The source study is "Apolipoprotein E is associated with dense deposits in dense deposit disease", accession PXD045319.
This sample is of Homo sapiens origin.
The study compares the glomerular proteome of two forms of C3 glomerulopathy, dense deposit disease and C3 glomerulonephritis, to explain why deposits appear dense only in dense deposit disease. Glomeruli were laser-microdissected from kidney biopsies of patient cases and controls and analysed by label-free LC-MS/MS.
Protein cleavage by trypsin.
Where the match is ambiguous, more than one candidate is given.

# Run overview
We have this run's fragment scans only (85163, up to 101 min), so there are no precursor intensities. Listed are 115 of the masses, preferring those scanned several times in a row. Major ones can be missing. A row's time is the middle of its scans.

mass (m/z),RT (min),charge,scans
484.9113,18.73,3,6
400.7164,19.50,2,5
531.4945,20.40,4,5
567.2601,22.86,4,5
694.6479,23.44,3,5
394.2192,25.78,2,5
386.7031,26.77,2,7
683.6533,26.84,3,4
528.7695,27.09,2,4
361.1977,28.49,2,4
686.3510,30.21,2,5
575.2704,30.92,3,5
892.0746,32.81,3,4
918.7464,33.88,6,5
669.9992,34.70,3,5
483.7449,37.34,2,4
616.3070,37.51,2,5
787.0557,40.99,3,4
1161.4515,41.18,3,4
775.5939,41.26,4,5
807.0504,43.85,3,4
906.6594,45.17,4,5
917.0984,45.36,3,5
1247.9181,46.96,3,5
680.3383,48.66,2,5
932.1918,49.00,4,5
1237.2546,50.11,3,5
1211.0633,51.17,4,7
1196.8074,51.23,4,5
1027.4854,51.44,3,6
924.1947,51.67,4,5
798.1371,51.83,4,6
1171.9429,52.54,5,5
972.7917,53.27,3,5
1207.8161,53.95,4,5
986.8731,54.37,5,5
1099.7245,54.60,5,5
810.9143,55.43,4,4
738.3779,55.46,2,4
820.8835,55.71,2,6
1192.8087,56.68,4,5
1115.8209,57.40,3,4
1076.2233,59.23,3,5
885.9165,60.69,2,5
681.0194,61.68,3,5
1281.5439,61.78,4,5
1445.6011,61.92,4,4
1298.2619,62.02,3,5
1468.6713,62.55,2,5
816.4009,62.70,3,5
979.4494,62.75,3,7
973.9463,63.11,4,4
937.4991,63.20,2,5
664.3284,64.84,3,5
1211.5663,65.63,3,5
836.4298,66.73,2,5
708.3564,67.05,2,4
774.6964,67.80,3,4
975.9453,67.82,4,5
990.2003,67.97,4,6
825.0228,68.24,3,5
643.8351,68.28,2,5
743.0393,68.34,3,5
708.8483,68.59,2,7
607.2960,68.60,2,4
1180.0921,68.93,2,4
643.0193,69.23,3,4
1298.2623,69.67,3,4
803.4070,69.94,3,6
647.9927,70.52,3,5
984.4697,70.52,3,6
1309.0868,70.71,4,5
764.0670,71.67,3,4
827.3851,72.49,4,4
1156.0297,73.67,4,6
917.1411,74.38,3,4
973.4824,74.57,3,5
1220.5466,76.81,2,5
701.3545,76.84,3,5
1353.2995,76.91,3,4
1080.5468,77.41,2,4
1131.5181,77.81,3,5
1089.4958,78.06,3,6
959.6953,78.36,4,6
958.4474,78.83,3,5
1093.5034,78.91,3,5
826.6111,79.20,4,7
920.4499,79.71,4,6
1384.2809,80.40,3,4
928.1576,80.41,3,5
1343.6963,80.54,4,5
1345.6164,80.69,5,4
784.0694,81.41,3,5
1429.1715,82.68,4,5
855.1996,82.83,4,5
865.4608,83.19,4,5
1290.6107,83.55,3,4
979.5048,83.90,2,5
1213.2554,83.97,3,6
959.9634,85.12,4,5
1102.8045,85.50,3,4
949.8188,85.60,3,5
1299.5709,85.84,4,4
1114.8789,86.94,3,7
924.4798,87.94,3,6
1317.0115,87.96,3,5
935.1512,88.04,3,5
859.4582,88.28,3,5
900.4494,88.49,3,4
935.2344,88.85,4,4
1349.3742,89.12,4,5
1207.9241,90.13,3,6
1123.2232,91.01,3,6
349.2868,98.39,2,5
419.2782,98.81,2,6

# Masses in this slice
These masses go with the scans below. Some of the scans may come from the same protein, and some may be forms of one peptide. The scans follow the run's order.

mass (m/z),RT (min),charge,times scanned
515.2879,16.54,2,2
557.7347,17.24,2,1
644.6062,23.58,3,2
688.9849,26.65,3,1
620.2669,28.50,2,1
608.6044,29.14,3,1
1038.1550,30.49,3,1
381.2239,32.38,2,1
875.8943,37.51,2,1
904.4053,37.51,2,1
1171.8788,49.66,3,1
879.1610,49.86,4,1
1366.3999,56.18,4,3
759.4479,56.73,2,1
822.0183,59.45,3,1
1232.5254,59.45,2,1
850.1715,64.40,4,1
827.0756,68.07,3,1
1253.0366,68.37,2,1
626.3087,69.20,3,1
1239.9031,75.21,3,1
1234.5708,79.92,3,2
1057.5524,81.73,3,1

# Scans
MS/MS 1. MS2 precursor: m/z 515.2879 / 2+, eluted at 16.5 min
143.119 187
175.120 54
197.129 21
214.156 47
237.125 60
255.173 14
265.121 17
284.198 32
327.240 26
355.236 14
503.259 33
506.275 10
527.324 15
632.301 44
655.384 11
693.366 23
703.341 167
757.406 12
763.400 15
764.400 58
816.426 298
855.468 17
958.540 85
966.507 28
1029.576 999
ID: AK[Methyl]LAEQAER
How sure: very likely, 90%
Also possible: none
Fragment assignments:
  175.120 y1
  503.259 y4
  632.301 y5
  703.341 y6
  816.426 y7
  958.540 y8
  214.156 b2
  327.240 b3
  527.324 b5
  655.384 b6
  855.468 b8
  197.129 b2-NH3
  506.275 p-H2O++
  1029.576 p

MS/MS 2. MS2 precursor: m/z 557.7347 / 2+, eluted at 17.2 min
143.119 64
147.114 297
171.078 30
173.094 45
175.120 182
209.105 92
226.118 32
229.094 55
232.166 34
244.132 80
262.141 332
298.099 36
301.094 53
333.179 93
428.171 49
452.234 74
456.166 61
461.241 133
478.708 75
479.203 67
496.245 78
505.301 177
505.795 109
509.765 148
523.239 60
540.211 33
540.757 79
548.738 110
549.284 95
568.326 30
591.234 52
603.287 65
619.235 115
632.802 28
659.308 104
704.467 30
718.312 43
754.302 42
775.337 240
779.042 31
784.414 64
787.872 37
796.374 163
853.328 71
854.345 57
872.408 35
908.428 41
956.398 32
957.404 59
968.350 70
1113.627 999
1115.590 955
ID: GTC[Carbamidomethyl]HYYAN[Deamidated]K
How sure: near certain, 99%
Also possible: none
Fragment assignments:
  147.114 y1
  262.141 y2
  333.179 y3
  496.245 y4
  659.308 y5
  796.374 y6
  956.398 y7
  478.708 y7++
  456.166 b4
  619.235 b5
  853.328 b7
  968.350 b8
  244.132 y2-H2O
  301.094 b3-H2O
  428.171 a4
  591.234 a5
  548.738 p-H2O++

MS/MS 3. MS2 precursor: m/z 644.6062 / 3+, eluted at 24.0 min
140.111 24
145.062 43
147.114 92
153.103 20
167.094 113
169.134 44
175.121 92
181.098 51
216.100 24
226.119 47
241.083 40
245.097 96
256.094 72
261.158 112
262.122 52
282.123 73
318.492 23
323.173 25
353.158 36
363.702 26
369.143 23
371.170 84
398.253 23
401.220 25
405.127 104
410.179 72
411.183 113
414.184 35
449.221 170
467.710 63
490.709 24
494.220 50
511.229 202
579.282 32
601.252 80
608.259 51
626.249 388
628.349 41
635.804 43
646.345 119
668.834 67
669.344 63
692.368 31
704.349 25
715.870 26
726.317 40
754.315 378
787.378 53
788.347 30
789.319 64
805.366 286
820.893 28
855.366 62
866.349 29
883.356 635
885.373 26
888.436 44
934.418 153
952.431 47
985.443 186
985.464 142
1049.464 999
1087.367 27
ID: [Carbamidomethyl]-HSQTDQEPM[Oxidation]C[Carbamidomethyl]PVGMNK
How sure: toss-up, 60%
Also possible: H[Carbamidomethyl]SQTDQEPM[Oxidation]C[Carbamidomethyl]PVGMNK [long shot, 5%]; [Carbamidomethyl]-HSQTDQEP[Oxidation]MC[Carbamidomethyl]PVGMNK [long shot, 5%]
Fragment assignments for the leading candidate:
  147.114 y1
  261.158 y2
  449.221 y4
  323.173 y6++
  805.366 y7
  1049.464 y9
  282.123 b2
  410.179 b3
  511.229 b4
  626.249 b5
  754.315 b6
  883.356 b7
  490.709 b8++
  788.347 y7-NH3
  985.464 y9-CH4SO
  369.143 b6-NH3++
  167.094 a1
  726.317 a6
  855.366 a7
  216.100 SQ internal
  245.097 PM[Oxidation] internal
  405.127 PM[Oxidation]C[Carbamidomethyl] internal
  414.184 C[Carbamidomethyl]PVG internal
  601.252 PM[Oxidation]C[Carbamidomethyl]PV internal

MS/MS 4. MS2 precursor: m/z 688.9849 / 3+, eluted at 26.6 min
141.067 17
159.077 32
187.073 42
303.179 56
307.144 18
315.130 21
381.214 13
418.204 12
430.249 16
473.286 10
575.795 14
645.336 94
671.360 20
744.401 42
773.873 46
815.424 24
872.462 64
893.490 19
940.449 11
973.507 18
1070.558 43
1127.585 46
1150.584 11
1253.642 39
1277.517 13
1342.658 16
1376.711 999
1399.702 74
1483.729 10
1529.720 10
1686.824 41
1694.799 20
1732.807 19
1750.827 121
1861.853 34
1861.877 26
ID: GEQGFM[Oxidation]GNTGPTGAVGDRGP[Oxidation]K
How sure: likely, 70%
Also possible: none
Fragment assignments:
  473.286 y4
  645.336 y6
  744.401 y7
  815.424 y8
  872.462 y9
  973.507 y10
  1070.558 y11
  1127.585 y12
  1342.658 y14
  1399.702 y15
  773.873 y16++
  1750.827 y18
  187.073 b2
  315.130 b3
  1529.720 y16-NH3
  1686.824 y18-CH4SO
  1732.807 y18-H2O
  1861.853 y19-NH3
  159.077 a2

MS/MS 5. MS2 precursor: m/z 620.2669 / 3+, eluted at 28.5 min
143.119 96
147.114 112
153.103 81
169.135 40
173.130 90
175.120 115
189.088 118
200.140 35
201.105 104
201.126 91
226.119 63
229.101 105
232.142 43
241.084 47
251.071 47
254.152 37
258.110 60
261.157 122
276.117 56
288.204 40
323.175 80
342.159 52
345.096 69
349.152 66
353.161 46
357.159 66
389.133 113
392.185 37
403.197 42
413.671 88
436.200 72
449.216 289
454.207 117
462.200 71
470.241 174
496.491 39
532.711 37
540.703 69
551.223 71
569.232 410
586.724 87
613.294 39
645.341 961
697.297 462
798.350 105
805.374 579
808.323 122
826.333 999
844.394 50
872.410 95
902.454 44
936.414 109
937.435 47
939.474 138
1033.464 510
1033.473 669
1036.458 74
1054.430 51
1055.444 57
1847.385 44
ID: HSQTDQEPMC[Carbamidomethyl]PVGMNK
How sure: near certain, 99%
Also possible: none
Fragment assignments:
  147.114 y1
  261.157 y2
  449.216 y4
  645.341 y6
  323.175 y6++
  805.374 y7
  936.414 y8
  1033.464 y9
  353.161 b3
  454.207 b4
  569.232 b5
  697.297 b6
  349.152 b6++
  826.333 b7
  413.671 b7++
  462.200 b8++
  1054.430 b9
  436.200 b4-H2O
  551.223 b5-H2O
  276.117 b5-H2O++
  808.323 b7-H2O
  201.105 PM-CO internal
  229.101 PM internal
  254.152 PVG internal
  258.110 QE internal
  357.159 C[Carbamidomethyl]PV internal
  389.133 PMC[Carbamidomethyl] internal

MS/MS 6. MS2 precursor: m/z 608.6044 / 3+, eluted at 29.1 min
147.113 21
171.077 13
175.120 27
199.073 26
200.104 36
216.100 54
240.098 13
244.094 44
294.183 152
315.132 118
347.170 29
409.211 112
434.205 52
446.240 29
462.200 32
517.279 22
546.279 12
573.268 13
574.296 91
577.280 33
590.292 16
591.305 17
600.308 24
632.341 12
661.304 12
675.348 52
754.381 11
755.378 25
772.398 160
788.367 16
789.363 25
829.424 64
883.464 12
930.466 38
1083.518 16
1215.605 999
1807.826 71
ID: [Carbamidomethyl]-GEQGFM[Oxidation]GNTGPTGAVGDR
How sure: likely, 65%
Also possible: none
Fragment assignments:
  175.120 y1
  347.170 y3
  446.240 y4
  517.279 y5
  574.296 y6
  675.348 y7
  772.398 y8
  829.424 y9
  930.466 y10
  244.094 b2
  755.378 y8-NH3
  1083.518 y12-H2O
  216.100 a2
  315.132 EQG internal
  462.200 EQGF internal

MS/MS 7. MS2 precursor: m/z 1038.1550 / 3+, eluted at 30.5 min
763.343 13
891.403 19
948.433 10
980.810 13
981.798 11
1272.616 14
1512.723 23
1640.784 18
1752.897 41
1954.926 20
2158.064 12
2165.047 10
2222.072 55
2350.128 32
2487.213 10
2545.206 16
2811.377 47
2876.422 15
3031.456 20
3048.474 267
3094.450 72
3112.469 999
ID: unassigned

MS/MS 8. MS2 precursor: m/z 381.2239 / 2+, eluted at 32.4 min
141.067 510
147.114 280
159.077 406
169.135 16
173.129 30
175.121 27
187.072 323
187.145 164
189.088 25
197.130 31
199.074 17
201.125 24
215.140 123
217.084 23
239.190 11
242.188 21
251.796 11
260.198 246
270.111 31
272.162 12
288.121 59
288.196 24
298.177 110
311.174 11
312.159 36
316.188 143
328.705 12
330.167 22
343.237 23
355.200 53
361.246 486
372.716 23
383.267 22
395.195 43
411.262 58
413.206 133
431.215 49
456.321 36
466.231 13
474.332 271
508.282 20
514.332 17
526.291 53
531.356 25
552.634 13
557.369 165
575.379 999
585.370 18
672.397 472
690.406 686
ID: ADTLTLK
How sure: near certain, 99%
Also possible: none
Fragment assignments:
  147.114 y1
  260.198 y2
  361.246 y3
  474.332 y4
  575.379 y5
  288.196 y5++
  690.406 y6
  187.072 b2
  288.121 b3
  242.188 y2-H2O
  343.237 y3-H2O
  456.321 y4-H2O
  557.369 y5-H2O
  672.397 y6-H2O
  270.111 b3-H2O
  159.077 a2
  372.716 p-NH3++
  187.145 TL-CO internal
  189.088 DT-CO internal
  197.130 TL-H2O internal
  199.074 DT-H2O internal
  215.140 TL internal
  217.084 DT internal
  298.177 TLT-H2O internal
  312.159 DTL-H2O internal
  316.188 TLT internal
  330.167 DTL internal
  431.215 DTLT internal

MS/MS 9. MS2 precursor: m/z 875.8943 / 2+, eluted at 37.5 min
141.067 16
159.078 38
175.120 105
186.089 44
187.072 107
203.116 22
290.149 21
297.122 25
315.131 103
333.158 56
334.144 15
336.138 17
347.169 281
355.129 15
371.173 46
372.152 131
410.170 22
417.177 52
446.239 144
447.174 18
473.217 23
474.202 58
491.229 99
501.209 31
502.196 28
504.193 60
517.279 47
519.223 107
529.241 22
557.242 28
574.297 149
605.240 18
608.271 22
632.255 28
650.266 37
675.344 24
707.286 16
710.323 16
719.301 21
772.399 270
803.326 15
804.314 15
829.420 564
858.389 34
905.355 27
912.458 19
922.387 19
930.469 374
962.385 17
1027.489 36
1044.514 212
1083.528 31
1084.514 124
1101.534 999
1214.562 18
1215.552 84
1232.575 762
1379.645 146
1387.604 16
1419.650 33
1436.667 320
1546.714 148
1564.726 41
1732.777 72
ID: GEQGFMGNTGPTGAVGDR
How sure: near certain, 99%
Also possible: none
Fragment assignments:
  175.120 y1
  290.149 y2
  347.169 y3
  446.239 y4
  517.279 y5
  574.297 y6
  675.344 y7
  772.399 y8
  829.420 y9
  930.469 y10
  1044.514 y11
  1101.534 y12
  1232.575 y13
  1379.645 y14
  1436.667 y15
  1564.726 y16
  187.072 b2
  315.131 b3
  372.152 b4
  519.223 b5
  650.266 b6
  707.286 b7
  912.458 y10-H2O
  1027.489 y11-NH3
  1083.528 y12-H2O
  1084.514 y12-NH3
  1214.562 y13-H2O
  1215.552 y13-NH3
  1419.650 y15-NH3
  710.323 y15-NH3++
  1546.714 y16-H2O
  297.122 b3-H2O
  355.129 b4-NH3
  501.209 b5-H2O
  502.196 b5-NH3
  632.255 b6-H2O
  803.326 b8-H2O
  905.355 b9-NH3
  1387.604 b15-NH3
  159.078 a2
  491.229 a5
  186.089 QG internal
  333.158 QGF internal
  336.138 GFM internal

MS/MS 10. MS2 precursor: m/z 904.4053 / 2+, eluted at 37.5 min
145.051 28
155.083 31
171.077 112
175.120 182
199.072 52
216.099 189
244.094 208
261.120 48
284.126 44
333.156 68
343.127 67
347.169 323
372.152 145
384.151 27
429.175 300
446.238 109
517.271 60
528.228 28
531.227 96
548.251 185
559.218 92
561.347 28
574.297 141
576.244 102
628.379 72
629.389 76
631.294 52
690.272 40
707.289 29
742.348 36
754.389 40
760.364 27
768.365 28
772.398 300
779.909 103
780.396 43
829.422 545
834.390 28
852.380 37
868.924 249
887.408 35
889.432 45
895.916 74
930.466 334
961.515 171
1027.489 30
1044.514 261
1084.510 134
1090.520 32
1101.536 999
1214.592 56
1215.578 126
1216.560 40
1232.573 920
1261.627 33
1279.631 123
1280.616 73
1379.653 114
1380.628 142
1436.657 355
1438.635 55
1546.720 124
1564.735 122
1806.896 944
Compared with scan 9, this peptide measures about 57.02 Da heavier. Recurring here: that scan's y9, y10, y11, y12, y13, y14, y15 and y16. Moved by the same mass: that scan's b2 to 244.094, b3 to 372.152, b4 to 429.175, b5 to 576.244, b6 to 707.289.
ID: [Carbamidomethyl]-GEQGFMGNTGPTGAVGDR
How sure: toss-up, 60%
Also possible: GE[Carbamidomethyl]QGFMGNTGPTGAVGDR [long shot, 10%]
Fragment assignments for the leading candidate:
  175.120 y1
  347.169 y3
  446.238 y4
  517.271 y5
  574.297 y6
  772.398 y8
  829.422 y9
  930.466 y10
  1044.514 y11
  1101.536 y12
  1232.573 y13
  1379.653 y14
  1436.657 y15
  1564.735 y16
  244.094 b2
  372.152 b3
  429.175 b4
  576.244 b5
  707.289 b6
  754.389 y8-H2O
  1027.489 y11-NH3
  1084.510 y12-NH3
  1546.720 y16-H2O
  559.218 b5-NH3
  216.099 a2
  548.251 a5
  155.083 GP internal
  333.156 QGF internal

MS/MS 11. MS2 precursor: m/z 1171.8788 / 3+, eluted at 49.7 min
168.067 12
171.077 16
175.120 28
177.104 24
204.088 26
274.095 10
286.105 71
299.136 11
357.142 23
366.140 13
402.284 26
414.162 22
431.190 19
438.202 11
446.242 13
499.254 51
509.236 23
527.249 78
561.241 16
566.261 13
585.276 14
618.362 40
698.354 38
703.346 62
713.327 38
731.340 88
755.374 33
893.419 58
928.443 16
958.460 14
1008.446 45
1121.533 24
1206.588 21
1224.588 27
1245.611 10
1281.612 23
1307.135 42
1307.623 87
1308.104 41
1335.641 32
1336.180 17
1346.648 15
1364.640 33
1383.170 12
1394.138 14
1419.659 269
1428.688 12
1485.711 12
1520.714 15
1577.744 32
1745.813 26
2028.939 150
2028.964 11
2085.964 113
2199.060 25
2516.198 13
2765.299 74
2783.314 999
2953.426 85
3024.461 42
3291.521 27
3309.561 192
ID: GFP[Oxidation]GDAGLP[Oxidation]GPP[Oxidation]GFLGP[Oxidation]P[Oxidation]GPAGTP[Oxidation]GQIDC[Carbamidomethyl]DTDVKR
How sure: likely, 65%
Also possible: none
Fragment assignments:
  175.120 y1
  402.284 y3
  618.362 y5
  893.419 y7
  1008.446 y8
  1121.533 y9
  1419.659 y12
  1520.714 y13
  1577.744 y14
  1745.813 y16
  958.460 y18++
  2028.939 y19
  2085.964 y20
  2199.060 y21
  2516.198 y24
  1307.135 y25++
  1335.641 y26++
  2783.314 y27
  2953.426 y29
  3024.461 y30
  3309.561 y33
  561.241 b6
  731.340 b8
  1428.688 b15
  1485.711 b16
  2765.299 y27-H2O
  1383.170 y27-H2O++
  3291.521 y33-H2O
  713.327 b8-H2O
  177.104 a2
  703.346 a8
  171.077 P[Oxidation]G internal
  286.105 P[Oxidation]GD internal
  299.136 P[Oxidation]GQ internal
  357.142 P[Oxidation]GDA internal
  414.162 P[Oxidation]GDAG internal
  438.202 P[Oxidation]GPP[Oxidation]G internal
  509.236 P[Oxidation]P[Oxidation]GPAG internal
  527.249 P[Oxidation]GQID internal

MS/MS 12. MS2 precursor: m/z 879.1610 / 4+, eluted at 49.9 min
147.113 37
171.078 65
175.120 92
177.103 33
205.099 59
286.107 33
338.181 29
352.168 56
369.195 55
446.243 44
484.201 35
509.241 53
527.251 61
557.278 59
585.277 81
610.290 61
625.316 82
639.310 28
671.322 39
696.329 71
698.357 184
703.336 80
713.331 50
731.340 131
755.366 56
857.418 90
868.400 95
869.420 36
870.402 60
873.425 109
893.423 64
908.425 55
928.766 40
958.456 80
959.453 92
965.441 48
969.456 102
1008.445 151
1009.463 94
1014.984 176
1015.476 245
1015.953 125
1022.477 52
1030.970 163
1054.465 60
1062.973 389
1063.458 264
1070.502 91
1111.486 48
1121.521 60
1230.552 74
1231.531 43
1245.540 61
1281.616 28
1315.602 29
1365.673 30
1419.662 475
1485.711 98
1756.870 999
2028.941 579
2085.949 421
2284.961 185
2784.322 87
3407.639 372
ID: GFP[Oxidation]GDAGLP[Oxidation]GPP[Oxidation]GFLGP[Oxidation]P[Oxidation]GPAGTP[Oxidation]GQIDC[Carbamidomethyl]DTDVKR
How sure: long shot, 30%
Also possible: none
Fragment assignments:
  175.120 y1
  893.423 y7
  1008.445 y8
  1121.521 y9
  1419.662 y12
  873.425 y16++
  958.456 y18++
  639.310 y18+++
  2028.941 y19
  1014.984 y19++
  2085.949 y20
  205.099 b2
  731.340 b8
  1315.602 b14
  1485.711 b16
  713.331 b8-H2O
  177.103 a2
  286.107 P[Oxidation]GD internal
  509.241 P[Oxidation]P[Oxidation]GPAG internal
  527.251 P[Oxidation]GQID internal

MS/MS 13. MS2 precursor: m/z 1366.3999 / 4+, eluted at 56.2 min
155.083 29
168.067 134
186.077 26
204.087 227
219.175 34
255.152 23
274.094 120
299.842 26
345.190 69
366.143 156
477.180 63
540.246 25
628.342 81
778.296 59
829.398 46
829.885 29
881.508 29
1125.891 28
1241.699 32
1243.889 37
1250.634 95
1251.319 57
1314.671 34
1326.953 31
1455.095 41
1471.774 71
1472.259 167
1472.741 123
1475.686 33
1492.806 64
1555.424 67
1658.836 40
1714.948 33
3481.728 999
ID: unknown

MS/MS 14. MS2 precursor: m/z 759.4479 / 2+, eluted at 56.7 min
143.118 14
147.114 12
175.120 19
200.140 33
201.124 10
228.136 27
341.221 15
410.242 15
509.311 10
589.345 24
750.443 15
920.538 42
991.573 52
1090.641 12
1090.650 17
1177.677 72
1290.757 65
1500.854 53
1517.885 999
ID: NLLSVAYKNVIGAR
How sure: likely, 80%
Also possible: NLLSVAYK[Methyl]NVVGAR [long shot, 10%]
Fragment assignments for the leading candidate:
  175.120 y1
  920.538 y8
  991.573 y9
  1090.641 y10
  1177.677 y11
  589.345 y11++
  1290.757 y12
  228.136 b2
  341.221 b3
  410.242 b4-H2O
  509.311 b5-H2O
  200.140 a2
  750.443 p-H2O++
  1517.885 p

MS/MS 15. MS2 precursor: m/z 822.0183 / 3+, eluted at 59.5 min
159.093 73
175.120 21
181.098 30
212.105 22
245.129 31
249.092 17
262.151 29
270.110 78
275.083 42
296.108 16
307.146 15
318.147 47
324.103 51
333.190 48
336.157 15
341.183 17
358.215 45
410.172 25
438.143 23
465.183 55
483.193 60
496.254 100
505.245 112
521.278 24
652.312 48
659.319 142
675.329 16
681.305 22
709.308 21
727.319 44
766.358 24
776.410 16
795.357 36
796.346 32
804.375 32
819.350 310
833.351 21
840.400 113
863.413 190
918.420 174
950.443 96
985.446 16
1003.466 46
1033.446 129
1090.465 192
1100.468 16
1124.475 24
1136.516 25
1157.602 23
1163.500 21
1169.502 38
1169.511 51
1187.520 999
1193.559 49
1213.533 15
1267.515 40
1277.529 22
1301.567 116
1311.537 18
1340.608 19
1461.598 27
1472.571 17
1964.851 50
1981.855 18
ID: FSTM[Oxidation]PFLYC[Carbamidomethyl]NPGDVC[Carbamidomethyl]YYASR
How sure: near certain, 99%
Also possible: none
Fragment assignments:
  175.120 y1
  262.151 y2
  333.190 y3
  496.254 y4
  659.319 y5
  819.350 y6
  918.420 y7
  1033.446 y8
  1090.465 y9
  1187.520 y10
  1301.567 y11
  1461.598 y12
  1981.855 y16
  336.157 b3
  483.193 b4
  727.319 b6
  840.400 b7
  1003.466 b8
  1163.500 b9
  1277.529 b10
  245.129 y2-NH3
  1169.502 y10-H2O
  1964.851 y16-NH3
  318.147 b3-H2O
  465.183 b4-H2O
  709.308 b6-H2O
  985.446 b8-H2O
  1213.533 b10-CH4SO
  212.105 NP internal
  249.092 TM[Oxidation] internal
  270.110 PGD internal
  275.083 C[Carbamidomethyl]N internal
  296.108 YC[Carbamidomethyl]-CO internal
  324.103 YC[Carbamidomethyl] internal
  358.215 PFL internal
  438.143 YC[Carbamidomethyl]N internal
  521.278 PFLY internal
  681.305 PFLYC[Carbamidomethyl] internal
  795.357 PFLYC[Carbamidomethyl]N internal

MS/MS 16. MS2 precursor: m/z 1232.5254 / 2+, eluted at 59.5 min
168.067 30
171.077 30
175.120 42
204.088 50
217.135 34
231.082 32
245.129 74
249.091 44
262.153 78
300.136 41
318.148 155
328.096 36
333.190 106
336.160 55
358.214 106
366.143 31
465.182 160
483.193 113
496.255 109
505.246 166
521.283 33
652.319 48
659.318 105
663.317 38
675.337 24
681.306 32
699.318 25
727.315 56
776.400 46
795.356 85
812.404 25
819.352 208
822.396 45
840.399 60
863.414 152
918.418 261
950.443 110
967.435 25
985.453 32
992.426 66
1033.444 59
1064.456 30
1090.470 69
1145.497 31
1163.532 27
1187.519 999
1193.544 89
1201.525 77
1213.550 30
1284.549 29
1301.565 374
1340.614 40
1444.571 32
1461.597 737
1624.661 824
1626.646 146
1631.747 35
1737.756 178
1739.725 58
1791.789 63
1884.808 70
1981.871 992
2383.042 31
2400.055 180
Same neutral mass as scan 15, at another charge and at about the same time. Recurring here: scan 15's y6, y7, y8, y9, y10, y11, y12 and y16.
ID: FSTM[Oxidation]PFLYC[Carbamidomethyl]NPGDVC[Carbamidomethyl]YYASR
How sure: near certain, 99%
Also possible: none
Fragment assignments:
  175.120 y1
  262.153 y2
  333.190 y3
  496.255 y4
  659.318 y5
  819.352 y6
  918.418 y7
  1033.444 y8
  1090.470 y9
  1187.519 y10
  1301.565 y11
  1461.597 y12
  1624.661 y13
  1737.756 y14
  1884.808 y15
  1981.871 y16
  336.160 b3
  483.193 b4
  727.315 b6
  840.399 b7
  245.129 y2-NH3
  1284.549 y11-NH3
  1444.571 y12-NH3
  318.148 b3-H2O
  465.182 b4-H2O
  663.317 b6-CH4SO
  776.400 b7-CH4SO
  822.396 b7-H2O
  985.453 b8-H2O
  699.318 a6
  812.404 a7
  231.082 TM[Oxidation]-H2O internal
  249.091 TM[Oxidation] internal
  358.214 PFL internal
  681.306 PFLYC[Carbamidomethyl] internal
  795.356 PFLYC[Carbamidomethyl]N internal

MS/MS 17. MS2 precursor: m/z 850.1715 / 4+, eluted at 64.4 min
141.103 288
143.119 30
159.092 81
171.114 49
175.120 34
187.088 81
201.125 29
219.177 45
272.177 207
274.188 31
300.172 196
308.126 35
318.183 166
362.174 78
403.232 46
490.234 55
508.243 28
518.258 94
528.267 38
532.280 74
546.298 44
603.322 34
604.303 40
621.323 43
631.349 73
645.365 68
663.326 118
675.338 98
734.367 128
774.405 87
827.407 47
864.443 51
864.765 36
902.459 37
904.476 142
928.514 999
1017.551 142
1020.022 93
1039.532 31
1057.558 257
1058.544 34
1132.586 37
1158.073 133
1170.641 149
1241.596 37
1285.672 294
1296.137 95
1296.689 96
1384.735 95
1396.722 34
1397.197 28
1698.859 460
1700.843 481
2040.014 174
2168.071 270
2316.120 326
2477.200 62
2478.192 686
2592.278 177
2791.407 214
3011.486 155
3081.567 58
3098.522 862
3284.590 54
ID: LWSGYSLLYFEGQEK[Methyl]AHNQDLGLAGSC[Carbamidomethyl]LAR
How sure: likely, 70%
Also possible: LWSGYSLLYFEGQE[Methyl]KAHNQDLGLAGSC[Carbamidomethyl]LAR [long shot, 15%]
Fragment assignments for the leading candidate:
  175.120 y1
  663.326 y6
  734.367 y7
  904.476 y9
  1017.551 y10
  1132.586 y11
  528.267 y15+++
  1020.022 y19++
  2168.071 y20
  1158.073 y21++
  2478.192 y22
  1296.137 y23++
  864.443 y23+++
  2791.407 y25
  3011.486 y27
  3098.522 y28
  3284.590 y29
  300.172 b2
  675.338 b17+++
  2477.200 b21-NH3
  272.177 a2
  143.119 LG-CO internal
  171.114 LG internal
  201.125 SL internal
  308.126 SGY internal
  159.092 imm(W)

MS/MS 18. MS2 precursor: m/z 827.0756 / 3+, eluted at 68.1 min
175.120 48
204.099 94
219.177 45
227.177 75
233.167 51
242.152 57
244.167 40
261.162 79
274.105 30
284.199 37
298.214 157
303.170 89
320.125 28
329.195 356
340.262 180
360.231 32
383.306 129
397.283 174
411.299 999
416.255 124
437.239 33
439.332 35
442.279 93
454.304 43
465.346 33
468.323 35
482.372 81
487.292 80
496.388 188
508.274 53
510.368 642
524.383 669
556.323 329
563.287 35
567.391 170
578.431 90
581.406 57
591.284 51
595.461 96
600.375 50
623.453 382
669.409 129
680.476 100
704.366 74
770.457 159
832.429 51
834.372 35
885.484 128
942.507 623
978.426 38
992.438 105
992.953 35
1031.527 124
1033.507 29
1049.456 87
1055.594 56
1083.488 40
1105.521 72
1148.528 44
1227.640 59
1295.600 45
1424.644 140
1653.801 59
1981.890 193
ID: AGLYGEIGATGDFGDIGDTINLPGR
How sure: near certain, 99%
Also possible: none
Fragment assignments:
  175.120 y1
  329.195 y3
  442.279 y4
  556.323 y5
  669.409 y6
  770.457 y7
  885.484 y8
  942.507 y9
  1055.594 y10
  1227.640 y12
  242.152 b3
  591.284 b6
  704.366 b7
  832.429 b9
  1105.521 b12
  1424.644 b15
  563.287 a6
  274.105 TGD internal
  320.125 GDF internal

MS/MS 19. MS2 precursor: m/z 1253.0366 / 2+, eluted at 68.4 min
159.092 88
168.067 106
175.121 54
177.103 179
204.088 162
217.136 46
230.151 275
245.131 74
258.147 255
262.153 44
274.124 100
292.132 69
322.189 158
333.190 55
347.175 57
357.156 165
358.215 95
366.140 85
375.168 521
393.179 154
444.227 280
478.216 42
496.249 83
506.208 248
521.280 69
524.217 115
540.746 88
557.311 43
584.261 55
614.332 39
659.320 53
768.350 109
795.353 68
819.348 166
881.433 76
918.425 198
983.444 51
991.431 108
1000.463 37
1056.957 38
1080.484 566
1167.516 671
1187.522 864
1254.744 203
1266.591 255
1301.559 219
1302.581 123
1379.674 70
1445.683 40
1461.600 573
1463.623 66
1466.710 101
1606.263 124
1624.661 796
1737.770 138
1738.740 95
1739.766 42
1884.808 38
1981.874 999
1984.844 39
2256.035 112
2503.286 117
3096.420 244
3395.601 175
Against scan 16, the neutral mass is about 41.02 Da heavier. The peaks in common include that scan's y7, y10, y11, y12, y13, y14, y15 and y16. Moved by the same mass: that scan's b4 to 524.217, b6 to 768.350, b7 to 881.433.
ID: [Carbamidomethyl]-FSTMPFLYC[Carbamidomethyl]NPGDVC[Carbamidomethyl]YYASR
How sure: likely, 70%
Also possible: none
Fragment assignments:
  175.121 y1
  262.153 y2
  333.190 y3
  496.249 y4
  659.320 y5
  819.348 y6
  918.425 y7
  1187.522 y10
  1301.559 y11
  1461.600 y12
  1624.661 y13
  1737.770 y14
  1884.808 y15
  1981.874 y16
  991.431 y16++
  1056.957 y17++
  292.132 b2
  393.179 b3
  524.217 b4
  768.350 b6
  881.433 b7
  274.124 b2-H2O
  375.168 b3-H2O
  506.208 b4-H2O
  177.103 a1
  217.136 PF-CO internal
  245.131 PF internal
  358.215 PFL internal
  521.280 PFLY internal
  584.261 FLYC[Carbamidomethyl] internal
  795.353 PFLYC[Carbamidomethyl]N internal

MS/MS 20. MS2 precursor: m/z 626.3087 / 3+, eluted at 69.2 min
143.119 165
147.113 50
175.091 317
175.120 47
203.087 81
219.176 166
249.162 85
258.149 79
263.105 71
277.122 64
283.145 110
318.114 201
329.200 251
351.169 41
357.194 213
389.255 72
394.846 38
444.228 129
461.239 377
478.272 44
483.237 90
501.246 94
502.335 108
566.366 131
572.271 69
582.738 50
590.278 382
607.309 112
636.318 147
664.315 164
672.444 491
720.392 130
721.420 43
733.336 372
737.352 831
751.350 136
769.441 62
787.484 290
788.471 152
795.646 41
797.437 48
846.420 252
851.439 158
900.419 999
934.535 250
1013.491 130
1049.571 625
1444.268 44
ID: [Carbamidomethyl]-LWSGYSLLYFEGQEK
How sure: likely, 75%
Also possible: none
Fragment assignments:
  147.113 y1
  461.239 y4
  590.278 y5
  737.352 y6
  900.419 y7
  1013.491 y8
  607.309 y10++
  357.194 b2
  444.228 b3
  501.246 b4
  664.315 b5
  751.350 b6
  258.149 y2-H2O
  572.271 y5-H2O
  483.237 b4-H2O
  733.336 b6-H2O
  846.420 b7-H2O
  143.119 a1
  329.200 a2
  636.318 a5
  277.122 FE internal

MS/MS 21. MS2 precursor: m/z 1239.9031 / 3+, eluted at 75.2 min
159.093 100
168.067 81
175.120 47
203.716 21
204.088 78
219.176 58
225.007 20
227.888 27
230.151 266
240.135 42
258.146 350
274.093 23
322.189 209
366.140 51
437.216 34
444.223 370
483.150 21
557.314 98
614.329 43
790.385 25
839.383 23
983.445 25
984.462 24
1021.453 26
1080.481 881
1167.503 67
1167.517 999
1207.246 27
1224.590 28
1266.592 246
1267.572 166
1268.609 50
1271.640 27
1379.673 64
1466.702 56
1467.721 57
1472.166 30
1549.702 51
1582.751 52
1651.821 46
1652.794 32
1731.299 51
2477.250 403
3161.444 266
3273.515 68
ID: [Carbamidomethyl]-SLWIGYSFLM[Oxidation]HTAAGDEGGGQSLVSPGSC[Carbamidomethyl]LEDFR
How sure: toss-up, 40%
Also possible: none
Fragment assignments:
  175.120 y1
  322.189 y2
  437.216 y3
  839.383 y6
  983.445 y8
  1080.481 y9
  1167.503 y10
  1266.592 y11
  1379.673 y12
  1466.702 y13
  3161.444 y30
  258.146 b2
  444.223 b3
  557.314 b4
  614.329 b5
  1271.640 b10
  1651.821 b14
  240.135 b2-H2O
  1267.572 b24-NH3++
  230.151 a2
  159.093 imm(W)

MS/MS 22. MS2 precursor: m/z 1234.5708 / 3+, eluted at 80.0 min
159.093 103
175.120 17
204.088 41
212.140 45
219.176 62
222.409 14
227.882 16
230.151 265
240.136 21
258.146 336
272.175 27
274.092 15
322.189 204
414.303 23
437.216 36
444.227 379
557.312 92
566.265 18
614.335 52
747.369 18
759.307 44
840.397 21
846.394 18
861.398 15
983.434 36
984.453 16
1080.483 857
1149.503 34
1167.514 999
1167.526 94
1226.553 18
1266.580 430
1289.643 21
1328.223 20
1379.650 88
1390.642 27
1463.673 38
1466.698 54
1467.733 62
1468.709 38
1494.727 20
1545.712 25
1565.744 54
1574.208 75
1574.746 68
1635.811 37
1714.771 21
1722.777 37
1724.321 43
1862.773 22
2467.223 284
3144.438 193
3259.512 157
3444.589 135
ID: [Carbamidomethyl]-SLWIGYSFLMHTAAGDEGGGQSLVSPGSC[Carbamidomethyl]LEDFR
How sure: long shot, 35%
Also possible: none
Fragment assignments:
  175.120 y1
  322.189 y2
  437.216 y3
  566.265 y4
  983.434 y8
  1080.483 y9
  1167.514 y10
  1266.580 y11
  1379.650 y12
  1466.698 y13
  3444.589 y32
  1722.777 y32++
  258.146 b2
  444.227 b3
  557.312 b4
  614.335 b5
  747.369 b12++
  1635.811 b14
  1149.503 y10-H2O
  846.394 y16-NH3++
  240.136 b2-H2O
  230.151 a2
  159.093 imm(W)

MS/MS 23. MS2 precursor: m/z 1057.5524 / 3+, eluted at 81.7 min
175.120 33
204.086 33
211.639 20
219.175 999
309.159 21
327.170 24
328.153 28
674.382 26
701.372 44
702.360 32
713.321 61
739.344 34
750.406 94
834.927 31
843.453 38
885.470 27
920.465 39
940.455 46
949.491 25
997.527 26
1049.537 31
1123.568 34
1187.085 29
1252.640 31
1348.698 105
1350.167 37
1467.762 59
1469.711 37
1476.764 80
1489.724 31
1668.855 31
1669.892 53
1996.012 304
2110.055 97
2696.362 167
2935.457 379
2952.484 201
ID: SKQQPTQFINPETPGYVGFANLPNQVHR isolated at M+3
How sure: very likely, 85%
Also possible: none
Fragment assignments:
  175.120 y1
  750.406 y6
  1252.640 y11
  1668.855 y15
  834.927 y15++
  885.470 y16++
  1996.012 y18
  2110.055 y19
  2696.362 y24
  1348.698 y24++
  2952.484 y26
  1476.764 y26++
  2935.457 y26-NH3
  1467.762 y26-H2O++
  327.170 b3-NH3
  949.491 b17-H2O++
  328.153 PET internal

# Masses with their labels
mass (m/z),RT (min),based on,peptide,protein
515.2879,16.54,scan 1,AK[Methyl]LAEQAER,YWHAZ (or a close relative)
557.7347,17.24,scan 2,GTC[Carbamidomethyl]HYYAN[Deamidated]K,COL4A2
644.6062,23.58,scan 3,[Carbamidomethyl]-HSQTDQEPM[Oxidation]C[Carbamidomethyl]PVGMNK (uncertain),"COL4A2, if the peptide is right"
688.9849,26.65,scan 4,GEQGFM[Oxidation]GNTGPTGAVGDRGP[Oxidation]K (uncertain),"COL4A2, if the peptide is right"
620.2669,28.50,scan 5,HSQTDQEPMC[Carbamidomethyl]PVGMNK,COL4A2
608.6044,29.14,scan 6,[Carbamidomethyl]-GEQGFM[Oxidation]GNTGPTGAVGDR (uncertain),"COL4A2, if the peptide is right"
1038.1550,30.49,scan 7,unlabelled,-
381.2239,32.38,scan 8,ADTLTLK,SEPTIN2
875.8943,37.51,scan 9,GEQGFMGNTGPTGAVGDR,COL4A2
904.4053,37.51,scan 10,[Carbamidomethyl]-GEQGFMGNTGPTGAVGDR (uncertain),"COL4A2, if the peptide is right"
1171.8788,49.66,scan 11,GFP[Oxidation]GDAGLP[Oxidation]GPP[Oxidation]GFLGP[Oxidation]P[Oxidation]GPAGTP[Oxidation]GQIDC[Carbamidomethyl]DTDVKR (uncertain),"COL4A2, if the peptide is right"
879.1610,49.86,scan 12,GFP[Oxidation]GDAGLP[Oxidation]GPP[Oxidation]GFLGP[Oxidation]P[Oxidation]GPAGTP[Oxidation]GQIDC[Carbamidomethyl]DTDVKR (only a guess),"COL4A2, if the peptide is right"
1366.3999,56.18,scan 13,unlabelled,-
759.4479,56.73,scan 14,NLLSVAYKNVIGAR (uncertain),"YWHAE, if the peptide is right"
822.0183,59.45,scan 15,FSTM[Oxidation]PFLYC[Carbamidomethyl]NPGDVC[Carbamidomethyl]YYASR,COL4A2
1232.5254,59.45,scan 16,FSTM[Oxidation]PFLYC[Carbamidomethyl]NPGDVC[Carbamidomethyl]YYASR,COL4A2
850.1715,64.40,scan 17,LWSGYSLLYFEGQEK[Methyl]AHNQDLGLAGSC[Carbamidomethyl]LAR (site uncertain),COL4A2
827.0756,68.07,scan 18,AGLYGEIGATGDFGDIGDTINLPGR,COL4A2
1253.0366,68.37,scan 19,[Carbamidomethyl]-FSTMPFLYC[Carbamidomethyl]NPGDVC[Carbamidomethyl]YYASR (uncertain),"COL4A2, if the peptide is right"
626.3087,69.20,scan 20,[Carbamidomethyl]-LWSGYSLLYFEGQEK (uncertain),"COL4A2, if the peptide is right"
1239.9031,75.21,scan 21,[Carbamidomethyl]-SLWIGYSFLM[Oxidation]HTAAGDEGGGQSLVSPGSC[Carbamidomethyl]LEDFR (only a guess),"COL4A2, if the peptide is right"
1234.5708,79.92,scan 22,[Carbamidomethyl]-SLWIGYSFLMHTAAGDEGGGQSLVSPGSC[Carbamidomethyl]LEDFR (only a guess),"COL4A2, if the peptide is right"
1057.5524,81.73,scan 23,SKQQPTQFINPETPGYVGFANLPNQVHR isolated at M+3,SEPTIN2

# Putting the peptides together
- Scans 2, 5, 9, 15, 16, 17 and 18: 6 peptides of Collagen alpha-2(IV) chain (COL4A2, P08572). These scans cover residues 1078-1102, 1350-1367, 1495-1560 and 1663-1671 of its 1712 residues. Scans 3, 4, 6, 10, 11, 12, 19, 20, 21 and 22 may belong here too.
- Scans 8 and 23: 2 peptides of Septin-2 (SEPTIN2, Q15019). These scans cover residues 2-29 and 184-190 of its 361 residues.